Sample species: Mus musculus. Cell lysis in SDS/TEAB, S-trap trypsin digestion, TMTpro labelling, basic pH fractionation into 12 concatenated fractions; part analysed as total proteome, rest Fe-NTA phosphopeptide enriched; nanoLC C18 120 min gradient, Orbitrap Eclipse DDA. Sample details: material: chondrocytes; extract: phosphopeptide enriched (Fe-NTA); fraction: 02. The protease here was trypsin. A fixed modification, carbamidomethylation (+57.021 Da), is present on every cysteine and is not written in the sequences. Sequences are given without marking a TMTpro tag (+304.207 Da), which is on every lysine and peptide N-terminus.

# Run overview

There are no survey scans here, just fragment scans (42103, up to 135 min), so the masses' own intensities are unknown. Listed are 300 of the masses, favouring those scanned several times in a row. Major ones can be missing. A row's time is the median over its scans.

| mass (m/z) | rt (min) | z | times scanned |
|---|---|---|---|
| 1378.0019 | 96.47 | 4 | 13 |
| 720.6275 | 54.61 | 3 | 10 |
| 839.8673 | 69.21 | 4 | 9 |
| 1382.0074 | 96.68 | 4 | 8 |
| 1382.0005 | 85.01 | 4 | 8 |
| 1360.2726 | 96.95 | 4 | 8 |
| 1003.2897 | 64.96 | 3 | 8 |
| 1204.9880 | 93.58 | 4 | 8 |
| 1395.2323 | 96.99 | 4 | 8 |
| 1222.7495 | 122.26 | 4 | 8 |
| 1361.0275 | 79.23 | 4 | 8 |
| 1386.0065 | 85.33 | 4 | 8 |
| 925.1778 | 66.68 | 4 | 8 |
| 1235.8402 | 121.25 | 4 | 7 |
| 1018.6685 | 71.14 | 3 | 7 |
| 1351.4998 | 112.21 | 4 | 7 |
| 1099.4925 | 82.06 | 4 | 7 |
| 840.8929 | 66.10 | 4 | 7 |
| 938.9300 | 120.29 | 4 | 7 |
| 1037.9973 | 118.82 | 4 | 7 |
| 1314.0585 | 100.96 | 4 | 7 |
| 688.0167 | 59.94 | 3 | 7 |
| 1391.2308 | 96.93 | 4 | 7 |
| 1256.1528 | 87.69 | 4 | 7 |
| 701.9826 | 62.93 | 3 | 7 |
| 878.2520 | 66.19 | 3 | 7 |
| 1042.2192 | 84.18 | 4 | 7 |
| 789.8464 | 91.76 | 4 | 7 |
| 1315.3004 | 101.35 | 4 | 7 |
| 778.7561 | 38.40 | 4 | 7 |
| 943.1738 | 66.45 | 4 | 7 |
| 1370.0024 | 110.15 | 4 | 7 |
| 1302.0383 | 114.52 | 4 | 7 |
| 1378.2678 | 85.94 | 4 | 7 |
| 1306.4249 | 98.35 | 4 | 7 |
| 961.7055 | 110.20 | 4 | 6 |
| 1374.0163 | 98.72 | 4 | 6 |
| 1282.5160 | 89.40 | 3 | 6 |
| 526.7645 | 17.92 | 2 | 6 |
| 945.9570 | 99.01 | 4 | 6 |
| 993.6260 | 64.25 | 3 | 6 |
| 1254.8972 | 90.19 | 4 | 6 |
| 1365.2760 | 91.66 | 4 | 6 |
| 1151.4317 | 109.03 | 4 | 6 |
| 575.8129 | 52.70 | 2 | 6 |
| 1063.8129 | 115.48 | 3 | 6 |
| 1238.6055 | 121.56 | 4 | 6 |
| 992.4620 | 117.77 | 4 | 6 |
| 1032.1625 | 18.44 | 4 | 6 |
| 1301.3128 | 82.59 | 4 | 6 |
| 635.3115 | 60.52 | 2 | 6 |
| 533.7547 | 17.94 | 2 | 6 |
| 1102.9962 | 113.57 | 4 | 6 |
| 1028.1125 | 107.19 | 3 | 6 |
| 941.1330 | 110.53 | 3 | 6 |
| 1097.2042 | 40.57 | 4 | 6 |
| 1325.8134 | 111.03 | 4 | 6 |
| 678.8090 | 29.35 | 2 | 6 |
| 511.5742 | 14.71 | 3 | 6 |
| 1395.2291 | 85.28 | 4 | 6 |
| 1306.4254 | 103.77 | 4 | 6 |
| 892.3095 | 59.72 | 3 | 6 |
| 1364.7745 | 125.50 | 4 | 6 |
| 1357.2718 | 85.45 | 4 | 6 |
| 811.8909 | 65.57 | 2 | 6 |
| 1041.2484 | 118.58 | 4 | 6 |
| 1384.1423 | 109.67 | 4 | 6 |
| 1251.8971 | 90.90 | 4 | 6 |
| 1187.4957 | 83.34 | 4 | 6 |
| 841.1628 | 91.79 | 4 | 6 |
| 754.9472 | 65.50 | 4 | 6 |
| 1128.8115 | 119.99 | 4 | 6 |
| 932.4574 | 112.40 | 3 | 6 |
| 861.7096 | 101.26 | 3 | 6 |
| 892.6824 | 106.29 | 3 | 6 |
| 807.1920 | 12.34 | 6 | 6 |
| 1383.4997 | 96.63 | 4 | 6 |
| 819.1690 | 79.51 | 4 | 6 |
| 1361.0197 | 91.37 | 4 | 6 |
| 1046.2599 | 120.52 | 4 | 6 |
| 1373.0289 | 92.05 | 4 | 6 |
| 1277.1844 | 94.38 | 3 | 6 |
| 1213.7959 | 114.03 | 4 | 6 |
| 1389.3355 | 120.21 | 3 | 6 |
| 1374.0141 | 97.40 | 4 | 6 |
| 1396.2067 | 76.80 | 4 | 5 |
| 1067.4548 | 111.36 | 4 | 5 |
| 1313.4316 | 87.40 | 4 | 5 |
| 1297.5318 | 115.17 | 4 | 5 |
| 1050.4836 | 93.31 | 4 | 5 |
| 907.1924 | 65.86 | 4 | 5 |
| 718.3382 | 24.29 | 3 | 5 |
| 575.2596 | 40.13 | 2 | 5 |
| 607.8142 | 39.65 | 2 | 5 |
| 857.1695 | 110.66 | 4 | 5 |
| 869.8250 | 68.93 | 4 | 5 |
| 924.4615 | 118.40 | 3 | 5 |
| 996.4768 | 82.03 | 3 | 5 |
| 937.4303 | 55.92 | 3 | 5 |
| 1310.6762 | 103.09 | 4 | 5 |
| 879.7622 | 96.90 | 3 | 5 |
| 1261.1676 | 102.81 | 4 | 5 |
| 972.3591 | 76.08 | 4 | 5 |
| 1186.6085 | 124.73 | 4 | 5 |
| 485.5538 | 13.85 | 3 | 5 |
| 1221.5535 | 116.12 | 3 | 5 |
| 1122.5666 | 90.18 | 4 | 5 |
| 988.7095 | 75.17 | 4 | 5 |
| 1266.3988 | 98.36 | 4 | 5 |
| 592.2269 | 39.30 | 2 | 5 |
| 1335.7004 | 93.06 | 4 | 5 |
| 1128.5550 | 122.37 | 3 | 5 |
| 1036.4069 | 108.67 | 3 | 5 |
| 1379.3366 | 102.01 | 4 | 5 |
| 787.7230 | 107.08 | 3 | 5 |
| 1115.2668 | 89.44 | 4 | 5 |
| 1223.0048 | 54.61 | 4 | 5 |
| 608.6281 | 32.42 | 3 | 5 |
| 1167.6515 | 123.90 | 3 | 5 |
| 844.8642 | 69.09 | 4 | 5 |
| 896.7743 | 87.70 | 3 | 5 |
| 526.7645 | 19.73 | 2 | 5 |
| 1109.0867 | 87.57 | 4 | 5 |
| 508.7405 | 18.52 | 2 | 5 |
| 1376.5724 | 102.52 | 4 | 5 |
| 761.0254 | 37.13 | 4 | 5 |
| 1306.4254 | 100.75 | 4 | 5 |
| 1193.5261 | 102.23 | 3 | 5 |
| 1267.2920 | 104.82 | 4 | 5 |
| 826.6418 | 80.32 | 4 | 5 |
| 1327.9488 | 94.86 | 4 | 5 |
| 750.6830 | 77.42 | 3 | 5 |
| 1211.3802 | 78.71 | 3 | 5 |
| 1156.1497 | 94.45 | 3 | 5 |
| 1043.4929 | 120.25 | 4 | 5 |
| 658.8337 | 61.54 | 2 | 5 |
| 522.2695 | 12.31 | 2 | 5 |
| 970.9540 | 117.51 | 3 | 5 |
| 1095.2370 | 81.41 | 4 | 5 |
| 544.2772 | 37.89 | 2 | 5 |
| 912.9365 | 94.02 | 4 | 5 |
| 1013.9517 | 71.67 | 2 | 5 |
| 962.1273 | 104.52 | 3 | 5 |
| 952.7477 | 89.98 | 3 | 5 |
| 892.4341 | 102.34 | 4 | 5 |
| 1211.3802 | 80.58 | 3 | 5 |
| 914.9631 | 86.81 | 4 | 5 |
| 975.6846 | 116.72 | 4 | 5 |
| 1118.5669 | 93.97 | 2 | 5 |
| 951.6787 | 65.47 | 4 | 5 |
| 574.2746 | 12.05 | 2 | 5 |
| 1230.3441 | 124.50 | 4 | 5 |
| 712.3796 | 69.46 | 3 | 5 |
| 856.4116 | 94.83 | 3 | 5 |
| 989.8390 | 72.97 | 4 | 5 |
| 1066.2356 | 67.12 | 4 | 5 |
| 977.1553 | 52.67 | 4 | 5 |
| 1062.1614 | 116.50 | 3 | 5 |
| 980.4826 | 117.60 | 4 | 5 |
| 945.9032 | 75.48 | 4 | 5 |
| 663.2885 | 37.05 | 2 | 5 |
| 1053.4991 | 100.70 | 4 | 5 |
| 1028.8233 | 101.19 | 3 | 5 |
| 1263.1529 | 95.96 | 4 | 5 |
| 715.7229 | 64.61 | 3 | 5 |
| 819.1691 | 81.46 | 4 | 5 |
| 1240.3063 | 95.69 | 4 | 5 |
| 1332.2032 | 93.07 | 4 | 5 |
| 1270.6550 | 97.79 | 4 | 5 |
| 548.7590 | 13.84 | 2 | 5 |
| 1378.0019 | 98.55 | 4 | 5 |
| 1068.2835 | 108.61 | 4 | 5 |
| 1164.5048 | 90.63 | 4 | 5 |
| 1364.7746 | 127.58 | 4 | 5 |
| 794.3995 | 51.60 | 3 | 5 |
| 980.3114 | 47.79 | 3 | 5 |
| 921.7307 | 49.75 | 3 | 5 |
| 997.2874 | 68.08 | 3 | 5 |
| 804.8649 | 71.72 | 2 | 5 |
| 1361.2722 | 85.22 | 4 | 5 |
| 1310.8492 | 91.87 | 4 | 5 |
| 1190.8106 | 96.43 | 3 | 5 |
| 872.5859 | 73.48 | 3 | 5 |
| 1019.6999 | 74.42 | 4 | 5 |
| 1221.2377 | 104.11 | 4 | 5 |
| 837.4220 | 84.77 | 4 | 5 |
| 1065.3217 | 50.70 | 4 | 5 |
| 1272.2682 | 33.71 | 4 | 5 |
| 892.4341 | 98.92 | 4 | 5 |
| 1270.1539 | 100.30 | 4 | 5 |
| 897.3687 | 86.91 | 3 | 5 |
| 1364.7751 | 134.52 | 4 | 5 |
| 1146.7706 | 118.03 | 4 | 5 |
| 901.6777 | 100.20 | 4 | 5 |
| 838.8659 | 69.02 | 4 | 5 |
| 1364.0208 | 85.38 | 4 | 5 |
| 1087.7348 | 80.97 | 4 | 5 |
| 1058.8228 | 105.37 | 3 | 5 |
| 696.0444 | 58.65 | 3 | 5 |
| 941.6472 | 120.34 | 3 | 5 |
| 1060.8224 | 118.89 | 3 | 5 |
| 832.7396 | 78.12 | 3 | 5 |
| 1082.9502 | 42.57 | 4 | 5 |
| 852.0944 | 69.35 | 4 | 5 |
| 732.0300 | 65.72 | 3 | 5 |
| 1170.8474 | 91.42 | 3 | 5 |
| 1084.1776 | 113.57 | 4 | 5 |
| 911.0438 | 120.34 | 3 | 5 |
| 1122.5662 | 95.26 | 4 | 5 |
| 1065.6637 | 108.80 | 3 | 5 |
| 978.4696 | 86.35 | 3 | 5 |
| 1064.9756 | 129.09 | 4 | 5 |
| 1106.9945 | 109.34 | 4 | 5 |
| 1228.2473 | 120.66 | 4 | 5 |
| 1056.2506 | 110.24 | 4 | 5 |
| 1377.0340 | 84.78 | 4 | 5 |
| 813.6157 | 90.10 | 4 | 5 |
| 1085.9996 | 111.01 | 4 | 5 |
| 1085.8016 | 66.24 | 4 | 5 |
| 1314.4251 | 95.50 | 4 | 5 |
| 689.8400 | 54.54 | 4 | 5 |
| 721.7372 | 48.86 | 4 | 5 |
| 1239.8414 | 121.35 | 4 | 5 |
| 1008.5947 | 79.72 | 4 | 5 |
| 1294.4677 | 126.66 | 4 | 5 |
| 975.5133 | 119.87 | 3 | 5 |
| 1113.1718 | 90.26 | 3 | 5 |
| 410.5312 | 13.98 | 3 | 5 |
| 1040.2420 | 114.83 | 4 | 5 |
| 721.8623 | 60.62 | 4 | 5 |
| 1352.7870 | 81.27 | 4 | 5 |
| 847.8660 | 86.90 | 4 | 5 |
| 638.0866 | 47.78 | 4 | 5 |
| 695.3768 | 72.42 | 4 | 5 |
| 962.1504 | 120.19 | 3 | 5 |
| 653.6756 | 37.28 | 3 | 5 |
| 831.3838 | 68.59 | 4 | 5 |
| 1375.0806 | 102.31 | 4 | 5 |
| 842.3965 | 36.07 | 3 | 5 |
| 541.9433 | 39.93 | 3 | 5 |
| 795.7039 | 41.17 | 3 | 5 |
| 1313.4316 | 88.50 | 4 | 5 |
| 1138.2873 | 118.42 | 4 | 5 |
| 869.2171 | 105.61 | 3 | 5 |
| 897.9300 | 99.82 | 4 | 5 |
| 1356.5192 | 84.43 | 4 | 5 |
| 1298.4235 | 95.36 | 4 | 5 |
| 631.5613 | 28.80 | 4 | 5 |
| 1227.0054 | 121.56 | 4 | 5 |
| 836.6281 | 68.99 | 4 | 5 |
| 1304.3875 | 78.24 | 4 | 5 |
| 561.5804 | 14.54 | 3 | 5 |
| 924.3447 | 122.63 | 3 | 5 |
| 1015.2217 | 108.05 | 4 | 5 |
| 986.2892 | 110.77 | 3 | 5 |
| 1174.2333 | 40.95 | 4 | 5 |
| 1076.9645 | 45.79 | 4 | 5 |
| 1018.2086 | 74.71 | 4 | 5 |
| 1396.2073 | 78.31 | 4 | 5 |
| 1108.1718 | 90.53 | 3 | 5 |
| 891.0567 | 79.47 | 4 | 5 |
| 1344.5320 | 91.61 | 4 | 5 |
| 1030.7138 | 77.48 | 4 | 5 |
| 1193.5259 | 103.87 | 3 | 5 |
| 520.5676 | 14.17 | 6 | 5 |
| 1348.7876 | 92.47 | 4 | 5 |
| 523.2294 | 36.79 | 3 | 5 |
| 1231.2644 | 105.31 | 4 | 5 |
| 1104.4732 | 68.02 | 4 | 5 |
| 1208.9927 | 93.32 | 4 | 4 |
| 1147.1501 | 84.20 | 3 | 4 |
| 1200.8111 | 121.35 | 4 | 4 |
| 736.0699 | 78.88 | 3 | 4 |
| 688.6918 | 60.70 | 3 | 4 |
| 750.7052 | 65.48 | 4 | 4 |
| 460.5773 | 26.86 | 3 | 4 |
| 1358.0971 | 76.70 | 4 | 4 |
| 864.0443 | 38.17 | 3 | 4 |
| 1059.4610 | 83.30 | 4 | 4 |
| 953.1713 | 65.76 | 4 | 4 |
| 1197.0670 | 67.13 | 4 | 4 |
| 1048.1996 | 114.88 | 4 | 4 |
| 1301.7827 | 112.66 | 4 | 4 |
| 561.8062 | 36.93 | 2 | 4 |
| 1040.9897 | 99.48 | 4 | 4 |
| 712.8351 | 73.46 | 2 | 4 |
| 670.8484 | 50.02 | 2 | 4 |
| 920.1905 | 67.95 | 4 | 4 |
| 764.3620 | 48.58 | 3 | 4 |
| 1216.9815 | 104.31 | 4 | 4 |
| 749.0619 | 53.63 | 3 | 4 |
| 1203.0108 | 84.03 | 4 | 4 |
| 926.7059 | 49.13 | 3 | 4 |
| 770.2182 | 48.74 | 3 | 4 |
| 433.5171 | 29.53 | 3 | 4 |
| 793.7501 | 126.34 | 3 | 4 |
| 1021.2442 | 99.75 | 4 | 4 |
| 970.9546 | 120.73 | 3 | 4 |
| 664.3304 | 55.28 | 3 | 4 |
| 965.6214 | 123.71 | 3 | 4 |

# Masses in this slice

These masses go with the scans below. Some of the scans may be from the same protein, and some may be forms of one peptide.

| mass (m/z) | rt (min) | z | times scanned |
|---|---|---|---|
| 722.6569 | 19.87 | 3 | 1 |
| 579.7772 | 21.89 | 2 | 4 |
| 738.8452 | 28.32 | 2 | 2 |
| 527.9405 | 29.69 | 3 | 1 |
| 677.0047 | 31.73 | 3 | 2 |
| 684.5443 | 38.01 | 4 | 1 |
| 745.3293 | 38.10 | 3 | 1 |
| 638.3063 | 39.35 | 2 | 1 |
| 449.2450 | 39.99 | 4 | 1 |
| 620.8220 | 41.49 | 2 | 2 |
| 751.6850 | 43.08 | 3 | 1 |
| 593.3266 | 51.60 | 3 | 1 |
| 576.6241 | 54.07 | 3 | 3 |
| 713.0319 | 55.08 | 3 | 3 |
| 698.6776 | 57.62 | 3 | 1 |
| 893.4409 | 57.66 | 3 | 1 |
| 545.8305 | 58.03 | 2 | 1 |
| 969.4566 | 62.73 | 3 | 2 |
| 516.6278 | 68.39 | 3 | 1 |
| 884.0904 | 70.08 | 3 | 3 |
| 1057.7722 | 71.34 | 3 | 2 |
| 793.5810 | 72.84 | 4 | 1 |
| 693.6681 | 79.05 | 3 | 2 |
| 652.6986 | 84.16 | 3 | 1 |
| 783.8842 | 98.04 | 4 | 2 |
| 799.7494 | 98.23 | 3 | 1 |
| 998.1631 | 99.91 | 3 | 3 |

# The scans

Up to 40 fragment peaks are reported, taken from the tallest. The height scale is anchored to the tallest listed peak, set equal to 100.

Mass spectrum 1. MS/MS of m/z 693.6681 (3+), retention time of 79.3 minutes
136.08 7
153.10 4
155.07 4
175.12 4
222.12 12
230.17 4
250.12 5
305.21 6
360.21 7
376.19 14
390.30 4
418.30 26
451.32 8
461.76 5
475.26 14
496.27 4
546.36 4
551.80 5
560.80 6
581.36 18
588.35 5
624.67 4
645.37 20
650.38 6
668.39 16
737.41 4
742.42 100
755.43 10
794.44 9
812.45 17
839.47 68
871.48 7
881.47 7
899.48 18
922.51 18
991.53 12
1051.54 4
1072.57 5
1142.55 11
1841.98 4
Peak identities:
  175.12 y1 +R
  376.19 y4 +GGS
  475.26 y5 +V
  588.35 y6 +L
  645.37 y7 +G
  742.42 y8 +P
  839.47 y9 +P
  418.30 b1 +L
  581.36 b2 +Y
  668.39 b3 +S
  755.43 b4 +S
  812.45 b5 +G
  899.48 b6 +S
  922.51 y10-H3PO4
  461.76 y10-H3PO4^2
  650.38 b3-H2O
  737.41 b4-H2O
  794.44 b5-H2O
  881.47 b6-H2O
  1142.55 b8-H3PO4
  390.30 a1
  871.48 a6
  136.08 Y immonium
  305.21 cleaved tag
Proposed sequence: LYSSGSCT[Phospho]PPGLVGGSR
Est. probability: 99%
Could also be: none found
From: Signal-induced proliferation-associated 1-like protein 3 (Sipa1l3, G3X9J0)

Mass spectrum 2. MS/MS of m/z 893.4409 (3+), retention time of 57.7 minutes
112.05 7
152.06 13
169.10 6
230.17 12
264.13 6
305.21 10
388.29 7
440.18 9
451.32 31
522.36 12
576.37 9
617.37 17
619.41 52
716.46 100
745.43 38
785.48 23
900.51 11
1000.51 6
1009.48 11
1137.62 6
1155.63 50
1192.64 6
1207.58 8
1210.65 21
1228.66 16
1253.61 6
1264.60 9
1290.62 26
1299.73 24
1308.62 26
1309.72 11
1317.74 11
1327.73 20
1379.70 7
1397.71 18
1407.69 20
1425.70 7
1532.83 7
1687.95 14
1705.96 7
Peak identities:
  451.32 y1 +K
  522.36 y2 +A
  619.41 y3 +P
  716.46 y4 +P
  1253.61 y9
  1425.70 b10
  785.48 y5-H3PO4
  900.51 y6-H3PO4
  1155.63 y9-H3PO4
  617.37 b3-H3PO4
  745.43 b4-H3PO4
  1009.48 b6-H2O
  1207.58 b8-H2O
  1228.66 b9-H3PO4
  1308.62 b9-H2O
  1327.73 b10-H3PO4
  1407.69 b10-H2O
  1397.71 a10
  169.10 PA internal
  305.21 cleaved tag
Proposed sequence: RSS[Phospho]QPSPTTVPASDS[Phospho]PPAK
Est. probability: 50%
Could also be: RS[Phospho]SQPSPTTVPASDS[Phospho]PPAK (30%); RSSQPS[Phospho]PTTVPASDS[Phospho]PPAK (10%)
The peaks do not settle the modification site.
From: MAP7 domain-containing protein 1 (Map7d1, A2AJI0)

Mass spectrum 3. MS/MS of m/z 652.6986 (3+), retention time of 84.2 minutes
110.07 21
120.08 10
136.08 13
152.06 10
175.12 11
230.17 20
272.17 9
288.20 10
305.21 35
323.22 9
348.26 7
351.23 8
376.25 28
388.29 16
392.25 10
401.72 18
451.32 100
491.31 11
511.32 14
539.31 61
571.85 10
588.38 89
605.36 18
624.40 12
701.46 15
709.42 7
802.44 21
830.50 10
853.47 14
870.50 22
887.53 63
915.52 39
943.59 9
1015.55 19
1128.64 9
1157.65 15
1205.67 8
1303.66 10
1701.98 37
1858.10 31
Peak identities:
  451.32 y1 +K
  588.38 y2 +H
  701.46 y3 +L
  351.23 y3^2
  830.50 y4 +E
  943.59 y5 +L
  392.25 b1 +S
  491.31 b2 +V
  605.36 b3 +N
  802.44 b5-H3PO4
  915.52 b6-H3PO4
  1157.65 b8-H3PO4
  110.07 H immonium
  305.21 cleaved tag
Proposed sequence: SVNQS[Phospho]LLELHK
Est. probability: 99%
Could also be: none found
From: Ferritin heavy chain (Fth1, P09528)

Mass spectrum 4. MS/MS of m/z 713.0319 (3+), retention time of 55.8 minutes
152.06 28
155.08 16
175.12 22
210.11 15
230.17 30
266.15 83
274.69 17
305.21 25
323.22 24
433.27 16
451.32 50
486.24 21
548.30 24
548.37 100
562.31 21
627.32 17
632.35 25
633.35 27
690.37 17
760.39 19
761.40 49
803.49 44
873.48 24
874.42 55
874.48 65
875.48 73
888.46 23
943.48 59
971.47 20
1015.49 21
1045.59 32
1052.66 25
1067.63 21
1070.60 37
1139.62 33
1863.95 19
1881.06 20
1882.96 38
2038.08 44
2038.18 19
Peak identities:
  451.32 y1 +K
  548.37 y2 +P
  274.69 y2^2
  803.49 y5 +PGT
  433.27 b1 +Q
  562.31 b2 +E
  633.35 b3 +A
  690.37 b4 +G
  874.42 b6-H3PO4
  971.47 b7-H3PO4
  266.15 PPA internal
  305.21 cleaved tag
Proposed sequence: QEAGDS[Phospho]PPPAPGTPK
Est. probability: 99%
Could also be: none found
From: Transcription initiation factor TFIID subunit 6 (Taf6, Q62311)

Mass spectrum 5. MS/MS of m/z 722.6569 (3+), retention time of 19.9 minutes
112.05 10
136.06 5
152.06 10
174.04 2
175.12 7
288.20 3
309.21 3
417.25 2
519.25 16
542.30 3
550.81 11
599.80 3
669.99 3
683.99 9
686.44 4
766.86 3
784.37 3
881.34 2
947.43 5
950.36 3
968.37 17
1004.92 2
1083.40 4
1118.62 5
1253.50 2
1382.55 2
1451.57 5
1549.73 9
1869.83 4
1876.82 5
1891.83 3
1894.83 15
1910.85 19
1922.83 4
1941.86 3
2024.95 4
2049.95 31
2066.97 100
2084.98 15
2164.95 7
Peak identities:
  175.12 y1 +R
  519.25 y4 +SQE
  881.34 y7 +CSD
  968.37 y8 +S
  1083.40 y9 +D
  1253.50 y11 +AV
  1382.55 y12 +E
  309.21 b2^2 +RR
  599.80 b7^2
  950.36 y8-H2O
  1451.57 y13-H3PO4
  686.44 b3-H3PO4
  550.81 b7-H3PO4^2
  1549.73 b11-H3PO4
  947.43 b14-H3PO4^2
Proposed sequence: RRS[Phospho]EAVDSCSDSQER
Est. probability: 99%
Could also be: none found
From: Telomere-associated protein RIF1 (Rif1, Q6PR54)

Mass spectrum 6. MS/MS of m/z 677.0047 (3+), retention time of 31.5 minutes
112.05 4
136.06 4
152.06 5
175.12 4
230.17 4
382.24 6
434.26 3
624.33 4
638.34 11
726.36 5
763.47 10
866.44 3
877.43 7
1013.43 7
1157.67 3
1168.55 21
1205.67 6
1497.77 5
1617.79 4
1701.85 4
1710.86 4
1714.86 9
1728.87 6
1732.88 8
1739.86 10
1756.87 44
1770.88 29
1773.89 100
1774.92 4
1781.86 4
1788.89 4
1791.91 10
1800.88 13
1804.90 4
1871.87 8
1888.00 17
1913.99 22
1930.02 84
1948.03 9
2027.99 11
Peak identities:
  175.12 y1 +R
  434.26 b1 +E
  726.36 b3 +YE
  1168.55 b8
  763.47 y4-H3PO4
  382.24 y4-H3PO4^2
  1205.67 y9-H3PO4
  1497.77 y11-H3PO4
Proposed sequence: EYEGGRGDSS[Phospho]KR
Est. probability: 45%
Could also be: EYEGGRGDS[Phospho]SKR (40%)
The peaks do not settle the modification site.
From: FACT complex subunit SSRP1 (Ssrp1, Q08943)

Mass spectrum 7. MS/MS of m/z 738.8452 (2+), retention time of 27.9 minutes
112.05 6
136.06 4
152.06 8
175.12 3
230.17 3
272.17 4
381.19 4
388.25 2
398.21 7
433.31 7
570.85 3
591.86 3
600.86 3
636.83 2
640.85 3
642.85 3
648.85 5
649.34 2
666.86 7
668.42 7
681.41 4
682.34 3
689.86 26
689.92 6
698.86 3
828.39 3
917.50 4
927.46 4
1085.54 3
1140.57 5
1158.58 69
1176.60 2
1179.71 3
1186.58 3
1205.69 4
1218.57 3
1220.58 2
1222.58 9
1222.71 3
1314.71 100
Peak identities:
  175.12 y1 +R
  398.21 y4-H3PO4
  828.39 y8-H3PO4
  927.46 y9-H3PO4
  917.50 b6-CH4SO
  689.86 precursor-H3PO4^2
Proposed sequence: M[Oxidation]VSQSQPGS[Phospho]R
Est. probability: 65%
Could also be: M[Oxidation]VSQS[Phospho]QPGSR (15%); M[Oxidation]VS[Phospho]QSQPGSR (10%)
The peaks do not settle the modification site.
From: CLIP-associating protein 2 (Clasp2, Q8BRT1)

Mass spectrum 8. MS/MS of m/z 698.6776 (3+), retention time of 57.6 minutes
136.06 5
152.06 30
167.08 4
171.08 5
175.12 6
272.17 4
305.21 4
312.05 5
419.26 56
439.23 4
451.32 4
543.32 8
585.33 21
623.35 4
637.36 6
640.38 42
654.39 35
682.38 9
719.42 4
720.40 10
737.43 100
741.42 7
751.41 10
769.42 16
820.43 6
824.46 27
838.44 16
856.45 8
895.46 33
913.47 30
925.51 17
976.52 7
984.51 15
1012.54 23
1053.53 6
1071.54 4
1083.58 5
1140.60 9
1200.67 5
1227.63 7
Peak identities:
  175.12 y1 +R
  543.32 y5
  640.38 y6 +P
  737.43 y7 +P
  824.46 y8 +S
  925.51 y9 +T
  1012.54 y10 +S
  1083.58 y11 +A
  1140.60 y12 +G
  1227.63 y13 +S
  419.26 b1 +N
  623.35 y6-NH3
  719.42 y7-H2O
  720.40 y7-NH3
  585.33 b3-H3PO4
  682.38 b4-H3PO4
  769.42 b5-H3PO4
  856.45 b6-H3PO4
  913.47 b7-H3PO4
  984.51 b8-H3PO4
  1071.54 b9-H3PO4
  305.21 cleaved tag
Proposed sequence: NPS[Phospho]PSSGASTSPPGPTLR
Est. probability: 95%
Could also be: none found
From: Uncharacterized protein C15orf39 homolog (Q3TEI4)

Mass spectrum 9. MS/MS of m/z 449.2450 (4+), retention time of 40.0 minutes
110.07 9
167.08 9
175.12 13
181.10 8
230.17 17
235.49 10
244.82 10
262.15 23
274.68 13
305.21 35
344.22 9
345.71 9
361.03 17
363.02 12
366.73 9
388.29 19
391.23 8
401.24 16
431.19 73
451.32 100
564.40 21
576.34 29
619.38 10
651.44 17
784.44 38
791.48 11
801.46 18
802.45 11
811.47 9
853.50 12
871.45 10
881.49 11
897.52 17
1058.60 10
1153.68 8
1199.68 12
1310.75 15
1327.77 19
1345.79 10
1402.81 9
Peak identities:
  451.32 y1 +K
  564.40 y2 +L
  651.44 y3 +S
  576.34 b2 +RD
  366.73 b3^2 +R
  244.82 b3^3
  391.23 y4-NH3^2
  801.46 b4-H3PO4
  401.24 b4-H3PO4^2
  305.21 cleaved tag
Proposed sequence: RDRS[Phospho]PM[Oxidation]SLK
Est. probability: 99%
Could also be: none found
From: G2 and S phase-expressed protein 1 (Gtse1, Q8R080)

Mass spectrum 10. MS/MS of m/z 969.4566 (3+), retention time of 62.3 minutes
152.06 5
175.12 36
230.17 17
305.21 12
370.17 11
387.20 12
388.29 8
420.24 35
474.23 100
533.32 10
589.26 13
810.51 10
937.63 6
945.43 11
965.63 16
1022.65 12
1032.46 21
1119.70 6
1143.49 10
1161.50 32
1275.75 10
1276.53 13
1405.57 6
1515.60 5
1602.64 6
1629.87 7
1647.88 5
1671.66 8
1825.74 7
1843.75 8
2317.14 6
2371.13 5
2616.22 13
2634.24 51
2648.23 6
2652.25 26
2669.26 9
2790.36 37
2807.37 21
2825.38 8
Peak identities:
  175.12 y1 +R
  387.20 y3 +PD
  474.23 y4 +S
  589.26 y5 +D
  945.43 y9
  1032.46 y10 +S
  1161.50 y11 +E
  1276.53 y12 +D
  1405.57 y13 +E
  420.24 b1 +D
  533.32 b2 +L
  965.63 b3 +K
  1022.65 b4 +G
  1119.70 b5 +P
  370.17 y3-NH3
  1143.49 y11-H2O
  1602.64 y15-H3PO4
  1843.75 y18-H3PO4
  1275.75 b7-H3PO4
  1647.88 b10-H3PO4
  937.63 a3
  305.21 cleaved tag
Proposed sequence: DLKGPSS[Phospho]QEDESGGLEDSPDR
Est. probability: 70%
Could also be: DLKGPS[Phospho]SQEDESGGLEDSPDR (25%)
The peaks do not settle the modification site.
From: Erythrocyte membrane protein band 4.1 like 1 (Epb41l1, E9PV14)

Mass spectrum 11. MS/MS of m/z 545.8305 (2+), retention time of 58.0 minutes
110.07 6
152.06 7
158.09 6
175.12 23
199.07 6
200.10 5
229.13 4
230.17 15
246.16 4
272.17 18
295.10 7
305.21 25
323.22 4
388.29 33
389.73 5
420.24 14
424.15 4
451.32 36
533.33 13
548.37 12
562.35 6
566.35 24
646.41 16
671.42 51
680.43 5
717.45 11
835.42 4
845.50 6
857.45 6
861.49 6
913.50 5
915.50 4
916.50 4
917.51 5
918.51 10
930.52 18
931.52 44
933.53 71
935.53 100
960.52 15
Peak identities:
  175.12 y1 +R
  246.16 y2 +A
  671.42 y6
  420.24 b1 +D
  533.33 b2 +L
  646.41 b3 +I
  717.45 b4 +A
  845.50 b5 +Q
  158.09 y1-NH3
  229.13 y2-NH3
  305.21 cleaved tag
Proposed sequence: DLIAQAR
Est. probability: 95%
Could also be: DLLAQAR (5%)
I/L variants: identical fragment masses.
From: Nucleolar RNA helicase 2 (Ddx21, Q9JIK5) (or a close relative)

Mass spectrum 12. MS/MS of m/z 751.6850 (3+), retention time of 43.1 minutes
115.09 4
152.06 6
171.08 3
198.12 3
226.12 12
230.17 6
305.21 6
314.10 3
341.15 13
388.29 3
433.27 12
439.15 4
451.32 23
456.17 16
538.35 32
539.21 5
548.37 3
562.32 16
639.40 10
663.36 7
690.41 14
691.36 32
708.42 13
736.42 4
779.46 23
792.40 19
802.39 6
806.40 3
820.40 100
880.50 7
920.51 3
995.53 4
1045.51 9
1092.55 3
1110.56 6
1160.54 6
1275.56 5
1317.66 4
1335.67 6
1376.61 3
Peak identities:
  451.32 y1 +K
  538.35 y2 +S
  639.40 y3 +T
  806.40 y4 +S[Phospho]
  433.27 b1 +Q
  562.32 b2 +E
  691.36 b3 +E
  820.40 b4 +E
  1045.51 b6 +PQ
  1160.54 b7 +D
  1275.56 b8 +D
  1376.61 b9 +T
  708.42 y4-H3PO4
  779.46 y5-H3PO4
  880.50 y6-H3PO4
  995.53 y7-H3PO4
  1110.56 y8-H3PO4
  1335.67 y10-H3PO4
  802.39 b4-H2O
  663.36 a3
  792.40 a4
  198.12 PQ-CO internal
  226.12 PQ internal
  341.15 PQD internal
  456.17 PQDD internal
  305.21 cleaved tag
Proposed sequence: QEEEPQDDTAS[Phospho]TSK
Est. probability: 95%
Could also be: none found
From: Nucleolar RNA helicase 2 (Ddx21, Q9JIK5)

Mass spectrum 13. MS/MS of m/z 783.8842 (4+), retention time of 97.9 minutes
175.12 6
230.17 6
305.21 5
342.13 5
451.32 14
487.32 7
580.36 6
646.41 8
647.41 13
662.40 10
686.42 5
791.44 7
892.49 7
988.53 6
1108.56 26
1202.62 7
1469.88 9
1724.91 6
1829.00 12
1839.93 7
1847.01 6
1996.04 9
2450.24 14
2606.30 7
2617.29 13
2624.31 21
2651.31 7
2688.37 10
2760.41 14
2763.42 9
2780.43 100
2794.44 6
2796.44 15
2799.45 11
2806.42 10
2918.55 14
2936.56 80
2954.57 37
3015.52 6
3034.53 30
Peak identities:
  175.12 y1 +R
  662.40 y6
  791.44 y7 +E
  892.49 y8 +T
  1108.56 y10 +SE
  1839.93 y14-H3PO4
  1996.04 y15-H3PO4
  2450.24 y19-H3PO4
  487.32 b2-H3PO4
  1724.91 b9-H2O
  305.21 cleaved tag
Proposed sequence: S[Phospho]LPELDRDKS[Phospho]DSETEGLVFAR
Est. probability: 85%
Could also be: S[Phospho]LPELDRDKSDS[Phospho]ETEGLVFAR (5%)
The peaks do not settle the modification site.
From: Erythrocyte membrane protein band 4.1 like 1 (Epb41l1, E9PV14)

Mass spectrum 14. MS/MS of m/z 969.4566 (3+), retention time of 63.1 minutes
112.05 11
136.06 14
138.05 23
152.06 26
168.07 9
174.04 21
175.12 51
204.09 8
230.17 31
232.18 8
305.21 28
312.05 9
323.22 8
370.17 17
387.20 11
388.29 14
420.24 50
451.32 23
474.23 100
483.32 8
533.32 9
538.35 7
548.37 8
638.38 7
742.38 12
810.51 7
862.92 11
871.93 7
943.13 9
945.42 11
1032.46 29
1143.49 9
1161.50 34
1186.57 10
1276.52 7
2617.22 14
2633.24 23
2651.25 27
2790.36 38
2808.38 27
Peak identities:
  175.12 y1 +R
  387.20 y3 +PD
  474.23 y4 +S
  945.42 y9
  1032.46 y10 +S
  1161.50 y11 +E
  1276.52 y12 +D
  420.24 b1 +D
  533.32 b2 +L
  483.32 b3^2 +K
  2617.22 b19
  370.17 y3-NH3
  1143.49 y11-H2O
  638.38 b7-H3PO4^2
  305.21 cleaved tag
Proposed sequence: DLKGPSS[Phospho]QEDESGGLEDSPDR
Est. probability: 60%
Could also be: DLKGPS[Phospho]SQEDESGGLEDSPDR (40%)
The peaks do not settle the modification site.
From: Erythrocyte membrane protein band 4.1 like 1 (Epb41l1, E9PV14)

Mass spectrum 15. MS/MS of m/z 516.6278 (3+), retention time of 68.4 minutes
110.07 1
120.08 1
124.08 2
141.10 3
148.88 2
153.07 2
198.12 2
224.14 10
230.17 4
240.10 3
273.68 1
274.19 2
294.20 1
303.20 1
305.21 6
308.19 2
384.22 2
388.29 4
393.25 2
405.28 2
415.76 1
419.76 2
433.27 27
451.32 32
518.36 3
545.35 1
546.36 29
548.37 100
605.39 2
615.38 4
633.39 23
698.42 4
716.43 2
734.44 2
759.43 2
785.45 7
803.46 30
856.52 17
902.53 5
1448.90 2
Peak identities:
  451.32 y1 +K
  548.37 y2 +P
  433.27 b1 +Q
  546.36 b2 +L
  633.39 b3 +S
  734.44 b4 +T
  615.38 b3-H2O
  716.43 b4-H2O
  803.46 b5-H3PO4
  902.53 b6-H3PO4
  405.28 a1
  518.36 a2
  605.39 a3
  305.21 cleaved tag
Proposed sequence: QLSTS[Phospho]VPK
Est. probability: 95%
Could also be: none found
From: Signal-induced proliferation-associated 1-like protein 3 (Sipa1l3, G3X9J0)

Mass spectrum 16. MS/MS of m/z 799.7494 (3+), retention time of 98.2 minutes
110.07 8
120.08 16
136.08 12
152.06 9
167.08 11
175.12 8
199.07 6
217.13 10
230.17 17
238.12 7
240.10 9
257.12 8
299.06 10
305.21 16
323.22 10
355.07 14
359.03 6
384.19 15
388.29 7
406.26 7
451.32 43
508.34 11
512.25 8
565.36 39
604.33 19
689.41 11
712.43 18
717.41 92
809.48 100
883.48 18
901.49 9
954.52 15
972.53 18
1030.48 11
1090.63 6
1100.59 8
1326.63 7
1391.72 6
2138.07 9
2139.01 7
Peak identities:
  451.32 y1 +K
  508.34 y2 +G
  565.36 y3 +G
  712.43 y4 +F
  809.48 y5 +P
  406.26 b1 +T
  1326.63 b9
  604.33 b3-H3PO4
  717.41 b4-H3PO4
  901.49 b6-H3PO4
  972.53 b7-H3PO4
  1100.59 b8-H3PO4
  1391.72 b10-H3PO4
  257.12 QQ internal
  384.19 PSAQ internal
  512.25 PSAQQ internal
  120.08 F immonium
  136.08 Y immonium
  305.21 cleaved tag
Proposed sequence: TES[Phospho]LPSAQQYVPFGGK
Est. probability: 95%
Could also be: none found
From: Rho guanine nucleotide exchange factor TIAM1 (Tiam1, Q60610)

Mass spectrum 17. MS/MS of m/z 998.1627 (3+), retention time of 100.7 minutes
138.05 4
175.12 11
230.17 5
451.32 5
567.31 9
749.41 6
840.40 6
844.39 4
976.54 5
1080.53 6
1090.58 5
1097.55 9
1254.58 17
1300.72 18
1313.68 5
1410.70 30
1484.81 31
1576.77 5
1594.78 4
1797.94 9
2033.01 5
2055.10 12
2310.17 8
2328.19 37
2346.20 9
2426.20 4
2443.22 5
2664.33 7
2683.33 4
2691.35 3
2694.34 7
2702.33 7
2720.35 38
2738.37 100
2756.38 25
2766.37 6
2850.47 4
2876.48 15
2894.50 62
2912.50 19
Peak identities:
  175.12 y1 +R
  749.41 y7
  976.54 y9 +NI
  1090.58 y10 +N
  1300.72 y12 +PL
  1484.81 y14 +PS
  567.31 b2 +FD
  840.40 b5 +GSE
  1097.55 b7 +TR
  1797.94 y17-H3PO4
  2055.10 y19-H3PO4
  2328.19 y22-H3PO4
  2443.22 y23-H3PO4
  1080.53 b7-NH3
  1410.70 b10-H3PO4
  1594.78 b12-H3PO4
  2033.01 b16-H3PO4
Proposed sequence: FDGSETRPFS[Phospho]PSPLNNISSTVTVR
Est. probability: 90%
Could also be: none found
From: Telomere-associated protein RIF1 (Rif1, Q6PR54)

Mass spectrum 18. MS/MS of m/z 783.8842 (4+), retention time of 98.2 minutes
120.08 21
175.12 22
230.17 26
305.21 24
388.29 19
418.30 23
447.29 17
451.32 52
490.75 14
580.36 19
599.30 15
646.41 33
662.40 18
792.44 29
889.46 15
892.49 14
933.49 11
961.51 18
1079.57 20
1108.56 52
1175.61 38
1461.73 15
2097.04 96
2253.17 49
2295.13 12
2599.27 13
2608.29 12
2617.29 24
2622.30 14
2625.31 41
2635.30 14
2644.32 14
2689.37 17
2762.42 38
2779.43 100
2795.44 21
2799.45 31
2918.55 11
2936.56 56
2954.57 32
The same precursor as scan 13 and at about the same time. Shared peaks include scan 13's y1, y6, y8 and y10.
Peak identities:
  175.12 y1 +R
  662.40 y6
  892.49 y8 +TE
  1108.56 y10 +SE
  2644.32 y20-NH3
  120.08 F immonium
  305.21 cleaved tag
Proposed sequence: S[Phospho]LPELDRDKS[Phospho]DSETEGLVFAR
Est. probability: 55%
Could also be: none found
From: Erythrocyte membrane protein band 4.1 like 1 (Epb41l1, E9PV14), if the peptide is right

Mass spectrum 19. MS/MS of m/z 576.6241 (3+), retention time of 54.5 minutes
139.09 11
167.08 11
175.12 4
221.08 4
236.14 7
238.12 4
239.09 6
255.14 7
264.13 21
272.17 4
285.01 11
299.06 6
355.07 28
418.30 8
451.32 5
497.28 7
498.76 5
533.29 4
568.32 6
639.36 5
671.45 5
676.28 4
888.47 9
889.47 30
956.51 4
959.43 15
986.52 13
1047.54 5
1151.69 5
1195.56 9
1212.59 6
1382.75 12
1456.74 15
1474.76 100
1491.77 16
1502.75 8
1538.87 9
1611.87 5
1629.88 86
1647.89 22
Peak identities:
  175.12 y1 +R
  418.30 b1 +I
  671.45 b3 +PR
  676.28 y6-H3PO4
  959.43 y9-H3PO4
  1212.59 y11-H3PO4
  1151.69 b8-H3PO4
Proposed sequence: IPRPSVS[Phospho]QGCSR
Est. probability: 45%
Could also be: IPRPSVSQGCS[Phospho]R (40%); IPRPS[Phospho]VSQGCSR (5%)
The peaks do not settle the modification site.
From: CLIP-associating protein 2 (Clasp2, Q8BRT1)

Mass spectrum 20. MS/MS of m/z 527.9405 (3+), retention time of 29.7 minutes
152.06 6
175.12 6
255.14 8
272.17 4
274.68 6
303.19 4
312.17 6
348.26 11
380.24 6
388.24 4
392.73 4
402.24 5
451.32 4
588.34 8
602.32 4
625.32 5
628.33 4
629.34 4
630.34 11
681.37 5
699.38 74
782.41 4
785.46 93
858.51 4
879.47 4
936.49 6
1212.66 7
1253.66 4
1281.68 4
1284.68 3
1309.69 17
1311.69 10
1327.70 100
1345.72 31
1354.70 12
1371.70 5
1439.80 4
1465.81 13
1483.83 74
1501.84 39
Peak identities:
  175.12 y1 +R
  272.17 y2 +P
  602.32 y6
  699.38 y7 +P
  274.68 b2^2 +SR
  303.19 b3^2 +G
  255.14 y2-NH3
  312.17 y3-NH3
  681.37 y7-H2O
  782.41 y8-H3PO4
  879.47 y9-H3PO4
  936.49 y10-H3PO4
  588.34 b3-NH3
  785.46 b5-H3PO4
  1212.66 b10-H3PO4
Proposed sequence: SRGPT[Phospho]PTATGPR
Est. probability: 99%
Could also be: none found
From: MAP7 domain-containing protein 1 (Map7d1, A2AJI0)

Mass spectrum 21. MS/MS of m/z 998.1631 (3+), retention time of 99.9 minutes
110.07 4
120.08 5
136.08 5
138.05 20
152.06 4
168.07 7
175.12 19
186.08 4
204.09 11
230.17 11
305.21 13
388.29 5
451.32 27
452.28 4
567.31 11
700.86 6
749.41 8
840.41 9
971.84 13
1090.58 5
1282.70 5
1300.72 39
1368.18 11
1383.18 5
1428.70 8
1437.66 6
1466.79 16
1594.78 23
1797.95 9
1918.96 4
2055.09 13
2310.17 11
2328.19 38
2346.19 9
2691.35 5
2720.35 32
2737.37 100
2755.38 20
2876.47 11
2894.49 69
The same precursor as scan 17. A modification may sit on another residue here, which would move the fragments between the two sites. The peaks in common include scan 17's b2, b5, y1, y7, y10 and y12.
Peak identities:
  175.12 y1 +R
  749.41 y7
  1090.58 y10 +NNI
  1300.72 y12 +PL
  452.28 b1 +F
  567.31 b2 +D
  840.41 b5 +GSE
  1428.70 b10
  1282.70 y12-H2O
  1466.79 y14-H3PO4
  1797.95 y17-H3PO4
  2055.09 y19-H3PO4
  2328.19 y22-H3PO4
  1594.78 b12-H3PO4
  1918.96 b15-H3PO4
  120.08 F immonium
  305.21 cleaved tag
Proposed sequence: FDGSETRPFSPS[Phospho]PLNNISSTVTVR
Est. probability: 90%
Could also be: none found
From: Telomere-associated protein RIF1 (Rif1, Q6PR54)

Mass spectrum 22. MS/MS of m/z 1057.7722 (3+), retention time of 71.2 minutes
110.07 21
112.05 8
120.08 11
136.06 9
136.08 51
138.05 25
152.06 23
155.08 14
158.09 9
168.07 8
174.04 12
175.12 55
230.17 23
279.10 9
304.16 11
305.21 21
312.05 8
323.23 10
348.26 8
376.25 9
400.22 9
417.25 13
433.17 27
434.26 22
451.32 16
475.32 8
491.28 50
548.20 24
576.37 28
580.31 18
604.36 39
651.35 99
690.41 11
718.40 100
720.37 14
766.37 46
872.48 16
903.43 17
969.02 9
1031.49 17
Peak identities:
  175.12 y1 +R
  304.16 y2 +E
  417.25 y3 +L
  580.31 y4 +Y
  651.35 y5 +A
  766.37 y6 +D
  903.43 y7 +H
  1031.49 y8 +Q
  434.26 b1 +E
  491.28 b2 +G
  604.36 b3 +I
  718.40 b4 +N
  872.48 b6 +PG
  158.09 y1-NH3
  400.22 y3-NH3
  576.37 a3
  690.41 a4
  155.08 PG internal
  279.10 YD internal
  433.17 PGYD internal
  548.20 PGYDD internal
  110.07 H immonium
  136.08 Y immonium
  305.21 cleaved tag
Proposed sequence: EGINPGYDDYADS[Phospho]DEDQHDAYLER
Est. probability: 60%
Could also be: EGINPGYDDY[Phospho]ADSDEDQHDAYLER (20%); EGINPGY[Phospho]DDYADSDEDQHDAYLER (15%)
The peaks do not settle the modification site.
From: FACT complex subunit SSRP1 (Ssrp1, Q08943)

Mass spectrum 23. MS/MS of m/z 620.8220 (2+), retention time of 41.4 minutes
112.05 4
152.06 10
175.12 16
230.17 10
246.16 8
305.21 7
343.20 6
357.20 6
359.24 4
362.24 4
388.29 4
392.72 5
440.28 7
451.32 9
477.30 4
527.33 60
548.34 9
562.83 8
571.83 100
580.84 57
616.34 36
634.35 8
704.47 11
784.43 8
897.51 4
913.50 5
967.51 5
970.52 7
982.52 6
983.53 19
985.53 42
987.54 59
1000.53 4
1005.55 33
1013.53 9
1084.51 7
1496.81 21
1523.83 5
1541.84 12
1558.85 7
Peak identities:
  175.12 y1 +R
  246.16 y2 +A
  359.24 y3 +L
  527.33 y5 +PA
  362.24 b1 +G
  616.34 b5-H3PO4
  784.43 b7-H3PO4
  897.51 b8-H3PO4
  571.83 precursor-H3PO4^2
  305.21 cleaved tag
Proposed sequence: GAGGS[Phospho]PALAR
Est. probability: 99%
Could also be: none found
From: MAP7 domain-containing protein 1 (Map7d1, A2AJI0)

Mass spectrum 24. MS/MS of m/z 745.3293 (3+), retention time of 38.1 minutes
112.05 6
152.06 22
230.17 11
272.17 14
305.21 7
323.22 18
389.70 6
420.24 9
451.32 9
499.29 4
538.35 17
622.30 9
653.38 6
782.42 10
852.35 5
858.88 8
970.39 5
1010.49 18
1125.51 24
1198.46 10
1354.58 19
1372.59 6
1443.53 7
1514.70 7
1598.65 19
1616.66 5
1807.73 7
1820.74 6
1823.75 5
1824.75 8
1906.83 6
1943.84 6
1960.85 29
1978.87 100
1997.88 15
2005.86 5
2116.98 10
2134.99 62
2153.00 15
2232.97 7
Peak identities:
  451.32 y1 +K
  538.35 y2 +S
  653.38 y3 +D
  782.42 y4 +E
  420.24 b1 +D
  622.30 b3 +SD
  389.70 b4^2 +R
  1514.70 y10-H3PO4
  858.88 y12-H3PO4^2
  1010.49 b6-H3PO4
  1125.51 b7-H3PO4
  1354.58 b9-H3PO4
  1598.65 b11-H3PO4
  305.21 cleaved tag
Proposed sequence: DSDRYS[Phospho]DNDEDSK
Est. probability: 99%
Could also be: none found
From: Lamina-associated polypeptide 2, isoforms beta/delta/epsilon/gamma (Tmpo, Q61029)

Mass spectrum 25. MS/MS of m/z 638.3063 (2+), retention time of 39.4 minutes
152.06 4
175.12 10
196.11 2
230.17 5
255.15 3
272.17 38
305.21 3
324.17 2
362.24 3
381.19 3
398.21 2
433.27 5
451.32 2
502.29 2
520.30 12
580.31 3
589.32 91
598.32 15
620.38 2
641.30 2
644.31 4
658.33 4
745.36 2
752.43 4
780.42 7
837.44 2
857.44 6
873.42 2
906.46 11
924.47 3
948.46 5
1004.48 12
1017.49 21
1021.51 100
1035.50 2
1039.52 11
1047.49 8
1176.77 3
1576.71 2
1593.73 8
Peak identities:
  175.12 y1 +R
  272.17 y2 +P
  362.24 b1 +G
  433.27 b2 +A
  520.30 b3 +S
  780.42 b5 +PY
  837.44 b6 +G
  255.15 y2-NH3
  398.21 y4-H3PO4
  658.33 y6-H3PO4
  745.36 y7-H3PO4
  502.29 b3-H2O
  906.46 b7-H3PO4
  752.43 a5
  589.32 precursor-H3PO4^2
  305.21 cleaved tag
Proposed sequence: GASPYGS[Phospho]PR
Est. probability: 99%
Could also be: none found
From: Telomere-associated protein RIF1 (Rif1, Q6PR54)

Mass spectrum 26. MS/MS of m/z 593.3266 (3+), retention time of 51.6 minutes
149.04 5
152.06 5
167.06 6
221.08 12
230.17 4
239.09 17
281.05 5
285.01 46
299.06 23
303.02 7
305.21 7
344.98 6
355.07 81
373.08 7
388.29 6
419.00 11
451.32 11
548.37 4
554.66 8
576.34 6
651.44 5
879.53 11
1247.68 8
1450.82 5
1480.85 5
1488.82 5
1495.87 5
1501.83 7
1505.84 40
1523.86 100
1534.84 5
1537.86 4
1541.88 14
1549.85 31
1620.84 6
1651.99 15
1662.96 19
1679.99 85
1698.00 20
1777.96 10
Compared with scan 9, this peptide measures about 15.99 Da lighter. The peaks in common include scan 9's b2, y1 and y3.
Peak identities:
  451.32 y1 +K
  651.44 y3 +SL
  879.53 y5 +PM
  576.34 b2 +RD
  1777.96 precursor
  305.21 cleaved tag
Proposed sequence: RDRS[Phospho]PMSLK
Est. probability: 90%
Could also be: none found
From: G2 and S phase-expressed protein 1 (Gtse1, Q8R080)

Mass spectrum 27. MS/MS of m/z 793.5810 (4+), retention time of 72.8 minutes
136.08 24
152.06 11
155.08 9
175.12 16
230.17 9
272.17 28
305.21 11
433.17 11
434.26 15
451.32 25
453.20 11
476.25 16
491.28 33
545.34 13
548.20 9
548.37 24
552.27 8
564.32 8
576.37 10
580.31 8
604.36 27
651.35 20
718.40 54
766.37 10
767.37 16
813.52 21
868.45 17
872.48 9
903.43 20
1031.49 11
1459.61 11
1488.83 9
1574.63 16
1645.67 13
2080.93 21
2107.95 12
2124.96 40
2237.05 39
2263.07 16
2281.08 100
Peak identities:
  175.12 y1 +R
  580.31 y4 +YLE
  651.35 y5 +A
  766.37 y6 +D
  903.43 y7 +H
  1031.49 y8 +Q
  434.26 b1 +E
  491.28 b2 +G
  604.36 b3 +I
  718.40 b4 +N
  872.48 b6 +PG
  1459.61 y12-H3PO4
  1574.63 y13-H3PO4
  1645.67 y14-H3PO4
  576.37 a3
  433.17 PGYD internal
  548.20 PGYDD internal
  136.08 Y immonium
  305.21 cleaved tag
Proposed sequence: EGINPGYDDYADS[Phospho]DEDQHDAYLER
Est. probability: 98%
Could also be: none found
From: FACT complex subunit SSRP1 (Ssrp1, Q08943)

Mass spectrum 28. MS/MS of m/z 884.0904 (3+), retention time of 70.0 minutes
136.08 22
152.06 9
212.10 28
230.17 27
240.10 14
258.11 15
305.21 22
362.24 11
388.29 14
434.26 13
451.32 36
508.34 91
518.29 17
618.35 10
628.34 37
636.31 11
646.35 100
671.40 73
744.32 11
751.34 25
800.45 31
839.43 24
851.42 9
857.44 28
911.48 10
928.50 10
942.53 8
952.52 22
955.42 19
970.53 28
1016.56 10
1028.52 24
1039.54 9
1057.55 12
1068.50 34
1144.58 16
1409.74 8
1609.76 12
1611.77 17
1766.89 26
Peak identities:
  451.32 y1 +K
  508.34 y2 +G
  671.40 y3 +Y
  800.45 y4 +E
  928.50 y5 +Q
  1057.55 y6 +E
  1144.58 y7 +S
  362.24 b1 +G
  744.32 b4 +SS[Phospho]Q
  955.42 b6 +PN
  1068.50 b7 +L
  911.48 y5-NH3
  1039.54 y6-H2O
  518.29 b3-H3PO4
  646.35 b4-H3PO4
  857.44 b6-H3PO4
  970.53 b7-H3PO4
  851.42 precursor-H3PO4^3
  212.10 PN internal
  240.10 EQ-H2O internal
  258.11 EQ internal
  136.08 Y immonium
  305.21 cleaved tag
Proposed sequence: GSS[Phospho]QPNLSTSYSEQEYGK
Est. probability: 70%
Could also be: GS[Phospho]SQPNLSTSYSEQEYGK (30%)
The peaks do not settle the modification site.
From: Epsin-2 (Epn2, Q8CHU3)

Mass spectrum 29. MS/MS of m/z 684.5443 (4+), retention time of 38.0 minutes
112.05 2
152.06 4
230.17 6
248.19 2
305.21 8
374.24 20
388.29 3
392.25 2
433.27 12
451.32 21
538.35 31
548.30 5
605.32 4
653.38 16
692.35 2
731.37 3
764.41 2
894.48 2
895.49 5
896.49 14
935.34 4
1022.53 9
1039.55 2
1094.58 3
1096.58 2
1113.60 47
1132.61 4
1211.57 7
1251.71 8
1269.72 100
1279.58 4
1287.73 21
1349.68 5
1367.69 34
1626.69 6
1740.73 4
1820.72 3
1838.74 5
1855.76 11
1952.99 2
Relative to scan 24, this peptide measures about 501.18 Da heavier. Recurring here: scan 24's y1, y2 and y3.
Peak identities:
  451.32 y1 +K
  538.35 y2 +S
  653.38 y3 +D
  433.27 b1 +Q
  548.30 b2 +N[Deamidated]
  605.32 b3 +G
  692.35 b4 +S
  764.41 y4-H2O
  1626.69 b12-H3PO4
  1740.73 b13-H3PO4
  1855.76 b14-H3PO4
  305.21 cleaved tag
Proposed sequence: QN[Deamidated]GSNDS[Phospho]DRYSDNDEDSK
Est. probability: 60%
Could also be: none found
From: Lamina-associated polypeptide 2, isoforms beta/delta/epsilon/gamma (Tmpo, Q61029), if the peptide is right

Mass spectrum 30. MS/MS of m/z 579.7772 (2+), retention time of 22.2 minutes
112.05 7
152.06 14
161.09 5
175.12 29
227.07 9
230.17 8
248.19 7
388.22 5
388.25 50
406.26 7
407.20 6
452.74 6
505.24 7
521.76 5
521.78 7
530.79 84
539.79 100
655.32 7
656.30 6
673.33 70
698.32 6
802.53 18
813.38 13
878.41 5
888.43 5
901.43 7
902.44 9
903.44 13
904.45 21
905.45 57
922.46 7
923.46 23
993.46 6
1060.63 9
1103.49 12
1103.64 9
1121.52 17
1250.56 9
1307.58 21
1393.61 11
Peak identities:
  175.12 y1 +R
  505.24 y4 +SQD
  673.33 y6 +PA
  655.32 y6-H2O
  656.30 y6-NH3
  530.79 precursor-H3PO4^2
Proposed sequence: T[Phospho]PASQDR
Est. probability: 98%
Could also be: none found
From: Cell division cycle 5-like protein (Cdc5l, Q6A068)

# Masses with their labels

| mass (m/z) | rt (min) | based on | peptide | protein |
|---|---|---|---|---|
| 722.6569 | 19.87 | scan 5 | RRS[Phospho]EAVDSCSDSQER | Rif1 |
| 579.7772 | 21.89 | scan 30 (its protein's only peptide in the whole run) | T[Phospho]PASQDR | Cdc5l (rests on one peptide) |
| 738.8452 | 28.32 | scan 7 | M[Oxidation]VSQSQPGS[Phospho]R (site uncertain) | Clasp2 |
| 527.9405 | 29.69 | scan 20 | SRGPT[Phospho]PTATGPR | Map7d1 |
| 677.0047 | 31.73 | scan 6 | EYEGGRGDSS[Phospho]KR (site uncertain) | Ssrp1 |
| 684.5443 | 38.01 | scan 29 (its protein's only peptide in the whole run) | QN[Deamidated]GSNDS[Phospho]DRYSDNDEDSK (uncertain) | Tmpo, if the peptide is right (rests on one peptide) |
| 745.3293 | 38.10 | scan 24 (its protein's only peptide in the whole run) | DSDRYS[Phospho]DNDEDSK | Tmpo (rests on one peptide) |
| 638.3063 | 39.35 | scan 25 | GASPYGS[Phospho]PR | Rif1 |
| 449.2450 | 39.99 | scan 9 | RDRS[Phospho]PM[Oxidation]SLK | Gtse1 |
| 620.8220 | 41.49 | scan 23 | GAGGS[Phospho]PALAR | Map7d1 |
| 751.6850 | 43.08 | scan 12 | QEEEPQDDTAS[Phospho]TSK | Ddx21 |
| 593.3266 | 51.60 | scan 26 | RDRS[Phospho]PMSLK | Gtse1 |
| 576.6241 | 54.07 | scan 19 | IPRPSVS[Phospho]QGCSR (site uncertain) | Clasp2 |
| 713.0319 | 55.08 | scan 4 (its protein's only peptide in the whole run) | QEAGDS[Phospho]PPPAPGTPK | Taf6 (rests on one peptide) |
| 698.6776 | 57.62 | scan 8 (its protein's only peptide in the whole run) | NPS[Phospho]PSSGASTSPPGPTLR | Uncharacterized protein C15orf39 homolog (Q3TEI4) (rests on one peptide) |
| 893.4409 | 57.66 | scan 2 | RSS[Phospho]QPSPTTVPASDS[Phospho]PPAK (site uncertain) | Map7d1 |
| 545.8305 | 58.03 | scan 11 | DLIAQAR | Ddx21 (or a close relative) |
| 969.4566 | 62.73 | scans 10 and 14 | DLKGPSS[Phospho]QEDESGGLEDSPDR (site uncertain) | Epb41l1 |
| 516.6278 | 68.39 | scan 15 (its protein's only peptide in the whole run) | QLSTS[Phospho]VPK | Sipa1l3 (rests on one peptide) |
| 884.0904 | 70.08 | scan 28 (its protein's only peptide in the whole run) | GSS[Phospho]QPNLSTSYSEQEYGK (site uncertain) | Epn2 (rests on one peptide) |
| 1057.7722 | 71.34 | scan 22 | EGINPGYDDYADS[Phospho]DEDQHDAYLER (site uncertain) | Ssrp1 |
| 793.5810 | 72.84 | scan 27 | EGINPGYDDYADS[Phospho]DEDQHDAYLER | Ssrp1 |
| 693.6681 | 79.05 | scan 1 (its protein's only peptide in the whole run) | LYSSGSCT[Phospho]PPGLVGGSR | Sipa1l3 (rests on one peptide) |
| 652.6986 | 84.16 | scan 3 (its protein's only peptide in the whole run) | SVNQS[Phospho]LLELHK | Fth1 (rests on one peptide) |
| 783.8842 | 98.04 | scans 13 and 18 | S[Phospho]LPELDRDKS[Phospho]DSETEGLVFAR (site uncertain) | Epb41l1 |
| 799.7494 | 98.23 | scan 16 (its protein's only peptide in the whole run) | TES[Phospho]LPSAQQYVPFGGK | Tiam1 (rests on one peptide) |
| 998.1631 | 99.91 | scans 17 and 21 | FDGSETRPFSPS[Phospho]PLNNISSTVTVR | Rif1 |

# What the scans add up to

- Scans 1 and 15: 2 peptides of Signal-induced proliferation-associated 1-like protein 3 (Sipa1l3, G3X9J0). These scans cover residues 1374-1390 and 1430-1437 of its 1776 residues.
- Scans 2, 20 and 23: 3 peptides of MAP7 domain-containing protein 1 (Map7d1, A2AJI0). These scans cover residues 95-106, 113-131 and 397-406 of its 846 residues.
- Scans 5, 17, 21 and 25: 3 peptides of Telomere-associated protein RIF1 (Rif1, Q6PR54). These scans cover residues 399-407, 1222-1245 and 1405-1419 of its 2419 residues.
- Scans 6, 22 and 27: 2 peptides of FACT complex subunit SSRP1 (Ssrp1, Q08943). These scans cover residues 432-455 and 613-624 of its 708 residues.
- Scans 7 and 19: 2 peptides of CLIP-associating protein 2 (Clasp2, Q8BRT1). These scans cover residues 457-466 and 525-536 of its 1286 residues.
- Scans 10, 13 and 14: 2 peptides of Erythrocyte membrane protein band 4.1 like 1 (Epb41l1, E9PV14). These scans cover residues 1316-1357 of its 1556 residues. Scan 18 may belong here too.
- Scans 11 and 12: 2 peptides of Nucleolar RNA helicase 2 (Ddx21, Q9JIK5). These scans cover residues 79-92 and 297-303 of its 851 residues. 1 of the peptides could also come from a close relative.